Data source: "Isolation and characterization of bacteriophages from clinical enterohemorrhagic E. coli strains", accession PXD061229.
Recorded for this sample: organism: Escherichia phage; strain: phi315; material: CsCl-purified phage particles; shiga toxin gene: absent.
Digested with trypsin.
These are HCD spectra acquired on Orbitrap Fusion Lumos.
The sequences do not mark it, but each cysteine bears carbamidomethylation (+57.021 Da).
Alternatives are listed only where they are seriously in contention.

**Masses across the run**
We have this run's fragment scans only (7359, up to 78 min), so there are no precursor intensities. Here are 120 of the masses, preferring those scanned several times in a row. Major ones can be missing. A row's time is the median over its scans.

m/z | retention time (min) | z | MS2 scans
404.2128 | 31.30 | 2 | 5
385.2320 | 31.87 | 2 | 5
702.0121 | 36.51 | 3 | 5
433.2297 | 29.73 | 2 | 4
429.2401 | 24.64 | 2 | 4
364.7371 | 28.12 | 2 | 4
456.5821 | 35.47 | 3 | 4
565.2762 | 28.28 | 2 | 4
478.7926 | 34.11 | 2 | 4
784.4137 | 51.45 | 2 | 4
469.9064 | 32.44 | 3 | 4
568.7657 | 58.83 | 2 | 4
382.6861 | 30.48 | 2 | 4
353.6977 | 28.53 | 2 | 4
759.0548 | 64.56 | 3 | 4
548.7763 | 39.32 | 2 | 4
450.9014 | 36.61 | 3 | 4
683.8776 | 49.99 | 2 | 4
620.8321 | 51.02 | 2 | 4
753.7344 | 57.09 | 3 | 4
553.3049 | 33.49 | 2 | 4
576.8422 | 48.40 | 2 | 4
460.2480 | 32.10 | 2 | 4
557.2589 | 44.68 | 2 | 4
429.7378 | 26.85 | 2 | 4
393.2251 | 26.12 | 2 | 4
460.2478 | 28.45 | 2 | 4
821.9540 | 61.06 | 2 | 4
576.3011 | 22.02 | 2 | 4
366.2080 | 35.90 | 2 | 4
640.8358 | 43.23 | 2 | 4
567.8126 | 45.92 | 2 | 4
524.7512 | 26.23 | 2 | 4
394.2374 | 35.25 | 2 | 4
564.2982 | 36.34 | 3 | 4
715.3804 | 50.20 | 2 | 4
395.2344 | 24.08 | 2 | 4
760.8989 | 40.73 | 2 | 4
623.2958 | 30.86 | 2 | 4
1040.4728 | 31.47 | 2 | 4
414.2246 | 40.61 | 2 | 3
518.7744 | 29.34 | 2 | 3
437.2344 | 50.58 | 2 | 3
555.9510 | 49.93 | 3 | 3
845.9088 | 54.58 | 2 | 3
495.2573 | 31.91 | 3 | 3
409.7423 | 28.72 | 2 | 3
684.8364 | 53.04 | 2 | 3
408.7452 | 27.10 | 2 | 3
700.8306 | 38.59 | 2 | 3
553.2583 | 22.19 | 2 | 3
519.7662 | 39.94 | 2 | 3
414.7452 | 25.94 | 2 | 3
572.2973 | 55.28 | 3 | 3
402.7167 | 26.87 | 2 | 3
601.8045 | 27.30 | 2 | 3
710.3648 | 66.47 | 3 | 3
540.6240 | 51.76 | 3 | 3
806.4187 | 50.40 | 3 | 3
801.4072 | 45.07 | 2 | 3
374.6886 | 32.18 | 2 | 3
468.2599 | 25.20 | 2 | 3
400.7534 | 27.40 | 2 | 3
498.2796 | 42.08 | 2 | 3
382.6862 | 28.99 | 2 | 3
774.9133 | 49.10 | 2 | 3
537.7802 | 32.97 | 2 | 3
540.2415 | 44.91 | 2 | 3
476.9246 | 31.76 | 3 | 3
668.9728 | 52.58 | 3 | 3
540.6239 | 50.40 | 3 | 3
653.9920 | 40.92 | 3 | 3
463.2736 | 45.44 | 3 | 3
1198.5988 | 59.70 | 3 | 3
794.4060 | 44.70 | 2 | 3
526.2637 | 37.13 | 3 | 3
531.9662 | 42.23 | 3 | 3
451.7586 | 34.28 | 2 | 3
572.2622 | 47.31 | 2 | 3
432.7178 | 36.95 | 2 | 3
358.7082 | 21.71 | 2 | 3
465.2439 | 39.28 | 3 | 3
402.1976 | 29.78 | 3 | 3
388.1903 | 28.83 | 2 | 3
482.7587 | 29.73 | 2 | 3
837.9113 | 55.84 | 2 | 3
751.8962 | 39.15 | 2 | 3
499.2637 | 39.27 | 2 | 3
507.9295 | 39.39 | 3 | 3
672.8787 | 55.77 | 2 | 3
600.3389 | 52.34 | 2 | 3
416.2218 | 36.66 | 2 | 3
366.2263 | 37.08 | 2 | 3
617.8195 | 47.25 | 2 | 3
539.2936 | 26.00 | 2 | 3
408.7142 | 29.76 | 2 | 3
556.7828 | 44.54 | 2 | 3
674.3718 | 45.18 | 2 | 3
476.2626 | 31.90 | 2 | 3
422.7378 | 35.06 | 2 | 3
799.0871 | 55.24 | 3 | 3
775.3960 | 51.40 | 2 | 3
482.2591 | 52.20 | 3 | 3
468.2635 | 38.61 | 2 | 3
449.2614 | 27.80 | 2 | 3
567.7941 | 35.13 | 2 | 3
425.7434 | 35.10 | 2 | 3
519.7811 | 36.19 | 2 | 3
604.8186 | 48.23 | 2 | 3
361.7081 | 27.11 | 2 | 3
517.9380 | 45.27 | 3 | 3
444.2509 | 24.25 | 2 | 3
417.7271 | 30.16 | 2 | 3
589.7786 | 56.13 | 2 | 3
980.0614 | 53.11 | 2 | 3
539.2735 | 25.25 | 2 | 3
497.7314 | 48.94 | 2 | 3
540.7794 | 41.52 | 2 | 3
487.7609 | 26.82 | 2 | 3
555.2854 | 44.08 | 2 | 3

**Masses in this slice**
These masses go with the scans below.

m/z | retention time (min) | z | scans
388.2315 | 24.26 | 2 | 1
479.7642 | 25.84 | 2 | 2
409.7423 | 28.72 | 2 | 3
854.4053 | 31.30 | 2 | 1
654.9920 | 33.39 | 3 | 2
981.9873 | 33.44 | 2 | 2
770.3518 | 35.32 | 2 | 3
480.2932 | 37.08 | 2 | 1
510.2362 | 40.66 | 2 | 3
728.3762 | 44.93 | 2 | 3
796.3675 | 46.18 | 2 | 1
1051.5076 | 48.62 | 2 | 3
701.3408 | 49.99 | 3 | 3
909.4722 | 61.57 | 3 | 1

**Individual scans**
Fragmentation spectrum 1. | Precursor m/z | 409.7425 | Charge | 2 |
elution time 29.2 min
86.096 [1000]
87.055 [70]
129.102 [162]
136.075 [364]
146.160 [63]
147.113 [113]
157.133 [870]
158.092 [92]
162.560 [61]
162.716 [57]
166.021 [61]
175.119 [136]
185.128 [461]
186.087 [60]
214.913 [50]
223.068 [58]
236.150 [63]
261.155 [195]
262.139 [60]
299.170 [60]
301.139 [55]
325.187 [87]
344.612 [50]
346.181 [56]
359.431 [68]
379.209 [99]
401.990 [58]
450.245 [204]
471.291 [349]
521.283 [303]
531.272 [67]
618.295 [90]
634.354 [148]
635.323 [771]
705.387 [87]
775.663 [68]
Marked peaks: no ion series assigned
Assignment: not identified

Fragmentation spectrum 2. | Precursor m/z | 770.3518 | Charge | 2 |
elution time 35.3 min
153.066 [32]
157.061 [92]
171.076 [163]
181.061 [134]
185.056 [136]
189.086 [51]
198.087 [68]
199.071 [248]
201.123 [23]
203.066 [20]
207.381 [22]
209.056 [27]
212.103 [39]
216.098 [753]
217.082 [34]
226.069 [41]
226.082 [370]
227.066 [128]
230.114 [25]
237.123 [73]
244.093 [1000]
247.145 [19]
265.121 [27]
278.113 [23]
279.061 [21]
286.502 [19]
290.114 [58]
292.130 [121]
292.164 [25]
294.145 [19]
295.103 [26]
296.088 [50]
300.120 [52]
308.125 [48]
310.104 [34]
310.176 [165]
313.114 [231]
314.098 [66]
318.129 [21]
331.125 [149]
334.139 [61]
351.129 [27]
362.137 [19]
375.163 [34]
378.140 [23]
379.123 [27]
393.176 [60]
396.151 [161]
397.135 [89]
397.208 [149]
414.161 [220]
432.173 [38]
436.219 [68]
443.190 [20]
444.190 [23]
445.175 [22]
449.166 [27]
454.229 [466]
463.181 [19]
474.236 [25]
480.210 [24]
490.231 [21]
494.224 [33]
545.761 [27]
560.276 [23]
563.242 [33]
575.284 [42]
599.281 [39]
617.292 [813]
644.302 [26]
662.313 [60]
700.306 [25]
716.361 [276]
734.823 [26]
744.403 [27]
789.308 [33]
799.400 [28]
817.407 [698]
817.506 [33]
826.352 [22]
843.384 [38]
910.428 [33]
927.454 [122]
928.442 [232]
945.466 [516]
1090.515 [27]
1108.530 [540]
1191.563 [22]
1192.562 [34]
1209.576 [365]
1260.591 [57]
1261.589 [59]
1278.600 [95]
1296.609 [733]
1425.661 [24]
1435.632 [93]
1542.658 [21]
Marked peaks: 310.176: y2 +YK, 397.208: y3 +S, 454.229: y4 +G, 617.292: y5 +Y, 716.361: y6 +V, 817.407: y7 +T, 945.466: y8 +Q, 1108.530: y9 +Y, 1209.576: y10 +T, 1296.609: y11 +S, 1425.661: y12 +E, 244.093: b2 +NE, 331.125: b3 +S, 432.173: b4 +T, 292.164: y2-H2O, 436.219: y4-H2O, 599.281: y5-H2O, 799.400: y7-H2O, 927.454: y8-H2O, 928.442: y8-NH3, 1090.515: y9-H2O, 545.761: y9-H2O++, 1191.563: y10-H2O, 1278.600: y11-H2O, 226.082: b2-H2O, 227.066: b2-NH3, 313.114: b3-H2O, 314.098: b3-NH3, 414.161: b4-H2O, 216.098: a2, 171.076: ST-H2O internal, 189.086: ST internal, 199.071: ES-H2O internal, 201.123: TV internal, 212.103: QT-H2O internal, 217.082: ES internal, 230.114: QT internal, 290.114: YGS-H2O internal, 292.130: YQ internal, 300.120: EST-H2O internal, 308.125: YGS internal, 318.129: EST internal, 375.163: TYQ-H2O internal, 393.176: TYQ internal, 480.210: STYQ internal, 494.224: TYQT internal
Assignment: NESTYQTVYGSYK
Probability: 99%

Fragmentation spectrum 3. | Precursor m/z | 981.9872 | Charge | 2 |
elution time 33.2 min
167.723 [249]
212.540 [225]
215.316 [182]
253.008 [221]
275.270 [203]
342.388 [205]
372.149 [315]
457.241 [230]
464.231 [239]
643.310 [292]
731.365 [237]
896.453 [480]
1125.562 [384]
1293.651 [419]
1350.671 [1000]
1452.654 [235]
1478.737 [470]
Marked peaks: 643.310: y6, 896.453: y9 +GPV, 1125.562: y12 +GAT, 1293.651: y14 +PA, 1350.671: y15 +G, 1478.737: y16 +Q, 372.149: b4, 731.365: y16-NH3++
Assignment: GEQGIQGPAGATGPVGPQGER
Probability: 90%

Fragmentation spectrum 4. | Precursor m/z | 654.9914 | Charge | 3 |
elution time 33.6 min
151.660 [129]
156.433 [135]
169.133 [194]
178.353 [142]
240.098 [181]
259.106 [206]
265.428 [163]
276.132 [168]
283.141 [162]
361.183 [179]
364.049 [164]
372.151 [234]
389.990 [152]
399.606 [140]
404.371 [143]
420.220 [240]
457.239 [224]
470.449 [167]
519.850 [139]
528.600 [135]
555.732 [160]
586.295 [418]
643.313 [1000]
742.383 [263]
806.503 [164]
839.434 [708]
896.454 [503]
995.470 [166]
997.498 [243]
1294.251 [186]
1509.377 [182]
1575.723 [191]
The same neutral mass as scan 3, in a different charge state and at about the same time. Recurring here: that scan's b4, y6 and y9.
Marked peaks: 361.183: y3 +GER, 586.295: y5 +PQ, 643.313: y6 +G, 742.383: y7 +V, 839.434: y8 +P, 420.220: y8++, 896.454: y9 +G, 997.498: y10 +T, 372.151: b4, 283.141: QGP internal
Assignment: GEQGIQGPAGATGPVGPQGER
Probability: 90%

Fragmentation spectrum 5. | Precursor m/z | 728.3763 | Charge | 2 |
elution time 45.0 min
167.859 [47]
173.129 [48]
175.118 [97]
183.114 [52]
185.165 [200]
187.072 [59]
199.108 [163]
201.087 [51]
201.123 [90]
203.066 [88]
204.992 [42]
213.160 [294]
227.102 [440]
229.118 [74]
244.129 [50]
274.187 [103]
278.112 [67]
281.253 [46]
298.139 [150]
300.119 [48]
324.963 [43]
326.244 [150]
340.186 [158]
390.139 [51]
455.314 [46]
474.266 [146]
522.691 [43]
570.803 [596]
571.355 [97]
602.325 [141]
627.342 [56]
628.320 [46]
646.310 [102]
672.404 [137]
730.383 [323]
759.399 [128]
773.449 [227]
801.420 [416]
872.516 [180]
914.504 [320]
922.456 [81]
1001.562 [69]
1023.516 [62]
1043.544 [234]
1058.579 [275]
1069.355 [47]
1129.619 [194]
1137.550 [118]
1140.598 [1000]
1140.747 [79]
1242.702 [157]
Marked peaks: 175.118: y1 +R, 274.187: y2 +V, 474.266: y4 +AE, 602.325: y5 +Q, 730.383: y6 +Q, 801.420: y7 +A, 914.504: y8 +L, 1043.544: y9 +E, 1140.598: y10 +P, 570.803: y10++, 627.342: y11++ +L, 203.066: b2 +DS, 298.139: b3-H2O, 173.129: SL-CO internal, 183.114: SL-H2O internal, 199.108: PE-CO internal, 201.087: AE internal, 201.123: SL internal, 227.102: PE internal, 229.118: EV internal, 340.186: LPE internal
Assignment: DSLPELAQQAEVR
Probability: 99%

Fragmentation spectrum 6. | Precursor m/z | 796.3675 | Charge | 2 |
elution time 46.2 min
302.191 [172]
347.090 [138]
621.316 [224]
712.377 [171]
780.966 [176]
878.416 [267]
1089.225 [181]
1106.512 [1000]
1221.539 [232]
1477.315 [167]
Marked peaks: 621.316: y5, 878.416: y7 +EQ, 1106.512: y9 +PM, 1221.539: y10 +D
Assignment: IADADPMEQPAFMR
Probability: 90%

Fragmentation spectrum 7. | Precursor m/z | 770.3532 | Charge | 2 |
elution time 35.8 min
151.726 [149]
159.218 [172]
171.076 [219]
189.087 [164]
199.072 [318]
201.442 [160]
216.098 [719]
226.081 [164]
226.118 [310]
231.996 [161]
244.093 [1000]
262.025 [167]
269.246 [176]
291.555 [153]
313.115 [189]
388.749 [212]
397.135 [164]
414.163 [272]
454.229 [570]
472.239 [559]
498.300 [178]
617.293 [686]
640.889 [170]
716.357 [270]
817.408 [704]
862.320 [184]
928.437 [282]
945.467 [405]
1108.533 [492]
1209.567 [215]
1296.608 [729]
Same precursor as scan 2. Recurring here: scan 2's y4, y5, y6, y7, y8, y9, y10 and y11.
Marked peaks: 454.229: y4, 617.293: y5 +Y, 716.357: y6 +V, 817.408: y7 +T, 945.467: y8 +Q, 1108.533: y9 +Y, 1209.567: y10 +T, 1296.608: y11 +S, 244.093: b2 +NE, 928.437: y8-NH3, 226.081: b2-H2O, 313.115: b3-H2O, 414.163: b4-H2O, 216.098: a2, 171.076: ST-H2O internal, 189.087: ST internal
Assignment: NESTYQTVYGSYK
Probability: 99%

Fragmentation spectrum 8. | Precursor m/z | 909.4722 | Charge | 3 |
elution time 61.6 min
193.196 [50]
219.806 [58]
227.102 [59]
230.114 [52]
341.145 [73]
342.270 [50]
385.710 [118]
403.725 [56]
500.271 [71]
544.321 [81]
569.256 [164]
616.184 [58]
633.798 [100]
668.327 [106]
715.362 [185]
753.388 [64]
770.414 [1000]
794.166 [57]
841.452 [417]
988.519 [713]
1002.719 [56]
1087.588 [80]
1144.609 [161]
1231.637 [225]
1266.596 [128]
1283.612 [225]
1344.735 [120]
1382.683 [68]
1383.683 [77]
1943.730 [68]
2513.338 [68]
Marked peaks: 544.321: y4, 770.414: y6 +PE, 385.710: y6++, 841.452: y7 +A, 988.519: y8 +F, 1087.588: y9 +V, 1144.609: y10 +G, 1231.637: y11 +S, 1344.735: y12 +L, 500.271: b5, 715.362: b7 +NT, 1283.612: b12, 1382.683: b13 +V, 753.388: y6-NH3, 227.102: PE internal, 341.145: PEN internal, 569.256: PENLD internal, 668.327: PENLDV internal, 1383.683: b13 isotope
Assignment: AIDSLNTPENLDVLSGVFAPELQQR
Probability: 90%

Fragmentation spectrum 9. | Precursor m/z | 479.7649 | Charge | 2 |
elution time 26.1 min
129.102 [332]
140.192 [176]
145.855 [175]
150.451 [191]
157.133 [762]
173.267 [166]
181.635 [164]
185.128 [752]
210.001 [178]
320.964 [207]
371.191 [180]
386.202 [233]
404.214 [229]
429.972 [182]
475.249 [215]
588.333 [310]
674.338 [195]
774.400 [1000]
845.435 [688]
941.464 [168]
Marked peaks: 404.214: y3 +EQK, 475.249: y4 +A, 588.333: y5 +L, 774.400: y7 +AD, 845.435: y8 +A, 185.128: b2 +LA, 371.191: b4 +AD, 129.102: y1-H2O, 386.202: y3-H2O, 157.133: a2
Assignment: LAADLAEQK
Probability: 95%

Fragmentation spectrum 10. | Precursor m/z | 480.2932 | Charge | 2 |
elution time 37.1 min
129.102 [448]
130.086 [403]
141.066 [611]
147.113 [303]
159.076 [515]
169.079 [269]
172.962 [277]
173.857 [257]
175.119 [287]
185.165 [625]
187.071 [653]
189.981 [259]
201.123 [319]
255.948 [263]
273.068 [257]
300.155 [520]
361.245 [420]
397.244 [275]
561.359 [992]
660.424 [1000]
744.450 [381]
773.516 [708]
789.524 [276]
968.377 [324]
Marked peaks: 147.113: y1 +K, 361.245: y3 +TI, 561.359: y5 +TV, 660.424: y6 +V, 773.516: y7 +L, 187.071: b2 +GE, 300.155: b3 +L, 129.102: y1-H2O, 130.086: y1-NH3, 159.076: a2, 201.123: VT internal
Assignment: GELVTVTIK
Probability: 99%

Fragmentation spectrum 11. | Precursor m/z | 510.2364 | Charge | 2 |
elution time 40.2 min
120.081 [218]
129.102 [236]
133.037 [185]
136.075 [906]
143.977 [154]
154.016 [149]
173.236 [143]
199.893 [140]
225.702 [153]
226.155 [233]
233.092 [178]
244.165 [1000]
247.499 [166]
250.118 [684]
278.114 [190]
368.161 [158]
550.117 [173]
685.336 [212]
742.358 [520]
Marked peaks: 244.165: y2 +PK, 685.336: y5 +YFM, 742.358: y6 +G, 278.114: b2 +NY, 129.102: y1-H2O, 226.155: y2-H2O, 250.118: a2, 368.161: GYF internal, 120.081: Imm-F, 136.075: Imm-Y
Assignment: NYGYFMPK
Probability: 90%

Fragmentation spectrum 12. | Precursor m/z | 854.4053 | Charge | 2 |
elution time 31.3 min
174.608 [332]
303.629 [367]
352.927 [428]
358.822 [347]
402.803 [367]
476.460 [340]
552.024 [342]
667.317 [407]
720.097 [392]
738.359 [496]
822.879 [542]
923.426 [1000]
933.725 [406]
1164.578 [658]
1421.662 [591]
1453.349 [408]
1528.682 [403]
Marked peaks: 667.317: y6, 738.359: y7 +A, 923.426: y9 +NA, 1164.578: y12 +GAI, 1421.662: y14 +EQ
Assignment: NATEQGAINAAQGGYSR
Probability: 90%

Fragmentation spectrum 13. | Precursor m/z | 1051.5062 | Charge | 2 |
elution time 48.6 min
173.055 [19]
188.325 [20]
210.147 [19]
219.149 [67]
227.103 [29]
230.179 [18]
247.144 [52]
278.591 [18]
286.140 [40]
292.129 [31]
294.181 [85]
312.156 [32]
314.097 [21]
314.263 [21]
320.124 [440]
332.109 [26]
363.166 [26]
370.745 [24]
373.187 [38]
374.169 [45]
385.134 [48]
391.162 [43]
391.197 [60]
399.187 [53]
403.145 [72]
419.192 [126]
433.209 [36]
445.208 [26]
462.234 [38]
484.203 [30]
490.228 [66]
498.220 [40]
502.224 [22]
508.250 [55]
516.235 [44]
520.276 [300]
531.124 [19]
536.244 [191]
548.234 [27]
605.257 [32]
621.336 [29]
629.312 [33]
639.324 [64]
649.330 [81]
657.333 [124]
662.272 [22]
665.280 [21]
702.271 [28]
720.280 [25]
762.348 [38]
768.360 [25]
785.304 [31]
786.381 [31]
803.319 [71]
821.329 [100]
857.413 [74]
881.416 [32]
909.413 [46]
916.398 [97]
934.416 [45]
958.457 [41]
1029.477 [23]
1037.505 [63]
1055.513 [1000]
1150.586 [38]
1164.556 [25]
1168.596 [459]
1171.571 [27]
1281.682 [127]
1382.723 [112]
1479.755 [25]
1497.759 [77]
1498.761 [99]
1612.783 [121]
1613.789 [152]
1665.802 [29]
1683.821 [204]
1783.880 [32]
Marked peaks: 294.181: y2 +FK, 520.276: y4 +PE, 657.333: y5 +H, 786.381: y6 +E, 857.413: y7 +A, 958.457: y8 +T, 1055.513: y9 +P, 1168.596: y10 +L, 1281.682: y11 +I, 1382.723: y12 +T, 1497.759: y13 +D, 1612.783: y14 +D, 1683.821: y15 +A, 173.055: b2 +GD, 320.124: b3 +F, 419.192: b4 +V, 490.228: b5 +A, 605.257: b6 +D, 720.280: b7 +D, 821.329: b8 +T, 934.416: b9 +I, 639.324: y5-H2O, 768.360: y6-H2O, 1037.505: y9-H2O, 1150.586: y10-H2O, 1479.755: y13-H2O, 1665.802: y15-H2O, 702.271: b7-H2O, 803.319: b8-H2O, 916.398: b9-H2O, 292.129: a3, 391.197: a4, 462.234: a5, 219.149: FV-CO internal, 227.103: PE internal, 247.144: FV internal, 286.140: VAD internal, 314.097: DDT-H2O internal, 332.109: DDT internal, 374.169: PEF internal, 399.187: PTAE internal, 403.145: ADDT internal, 433.209: DFVA internal, 536.244: PTAEH internal, 1498.761: y13 isotope, 1613.789: y14 isotope
Assignment: GDFVADDTILPTAEHPEFK
Probability: 99%

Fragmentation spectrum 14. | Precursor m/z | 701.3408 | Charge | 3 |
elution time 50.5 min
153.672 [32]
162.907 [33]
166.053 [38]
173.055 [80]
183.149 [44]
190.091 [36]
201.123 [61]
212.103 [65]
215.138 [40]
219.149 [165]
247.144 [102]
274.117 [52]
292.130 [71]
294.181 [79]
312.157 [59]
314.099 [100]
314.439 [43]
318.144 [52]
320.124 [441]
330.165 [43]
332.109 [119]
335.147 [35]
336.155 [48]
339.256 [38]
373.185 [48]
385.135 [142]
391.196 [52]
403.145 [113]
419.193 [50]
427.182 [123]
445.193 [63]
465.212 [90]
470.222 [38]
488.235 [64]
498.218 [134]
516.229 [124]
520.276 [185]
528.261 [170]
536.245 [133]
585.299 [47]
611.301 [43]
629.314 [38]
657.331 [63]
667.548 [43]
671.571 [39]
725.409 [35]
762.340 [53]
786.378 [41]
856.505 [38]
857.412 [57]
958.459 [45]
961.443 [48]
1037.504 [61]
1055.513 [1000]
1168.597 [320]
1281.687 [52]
The same neutral mass as scan 13, in a different charge state, but 2 min later. The peaks in common include scan 13's y4, y5, y6, y7, y8, y9, y10 and y11.
Marked peaks: 294.181: y2 +FK, 520.276: y4 +PE, 657.331: y5 +H, 786.378: y6 +E, 857.412: y7 +A, 958.459: y8 +T, 1055.513: y9 +P, 528.261: y9++, 1168.597: y10 +L, 1281.687: y11 +I, 173.055: b2 +GD, 320.124: b3 +F, 419.193: b4 +V, 1037.504: y9-H2O, 292.130: a3, 391.196: a4, 215.138: TI internal, 219.149: FV-CO internal, 247.144: FV internal, 312.157: DTI-H2O internal, 314.099: DDT-H2O internal, 330.165: DTI internal, 332.109: DDT internal, 403.145: ADDT internal, 445.193: DDTI internal, 536.245: PTAEH internal
Assignment: GDFVADDTILPTAEHPEFK
Probability: 99%

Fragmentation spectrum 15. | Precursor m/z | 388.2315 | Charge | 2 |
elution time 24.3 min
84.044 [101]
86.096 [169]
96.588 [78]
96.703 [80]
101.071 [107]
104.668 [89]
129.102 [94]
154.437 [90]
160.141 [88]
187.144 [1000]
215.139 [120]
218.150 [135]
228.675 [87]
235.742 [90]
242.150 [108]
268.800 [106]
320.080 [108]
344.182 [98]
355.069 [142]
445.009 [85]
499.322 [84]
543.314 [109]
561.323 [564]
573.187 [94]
Marked peaks: 218.150: y2 +AK, 561.323: y5 +ETL, 215.139: b2 +TI, 344.182: b3 +E, 129.102: y1-H2O, 543.314: y5-H2O, 187.144: a2, 84.044: Imm-E-H2O, 86.096: Imm-L/I
Assignment: TIETLAK
Probability: 75%
Next best: another sequence or form (25%)

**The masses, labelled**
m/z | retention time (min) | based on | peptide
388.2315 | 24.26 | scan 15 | TIETLAK (uncertain)
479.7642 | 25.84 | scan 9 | LAADLAEQK
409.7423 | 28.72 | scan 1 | unassigned
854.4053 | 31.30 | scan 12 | NATEQGAINAAQGGYSR
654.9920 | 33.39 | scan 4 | GEQGIQGPAGATGPVGPQGER
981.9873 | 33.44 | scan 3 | GEQGIQGPAGATGPVGPQGER
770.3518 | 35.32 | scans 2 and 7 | NESTYQTVYGSYK
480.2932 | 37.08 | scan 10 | GELVTVTIK
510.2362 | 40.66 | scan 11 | NYGYFMPK
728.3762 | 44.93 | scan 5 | DSLPELAQQAEVR
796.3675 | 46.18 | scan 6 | IADADPMEQPAFMR
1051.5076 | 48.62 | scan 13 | GDFVADDTILPTAEHPEFK
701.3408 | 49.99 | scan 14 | GDFVADDTILPTAEHPEFK
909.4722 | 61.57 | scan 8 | AIDSLNTPENLDVLSGVFAPELQQR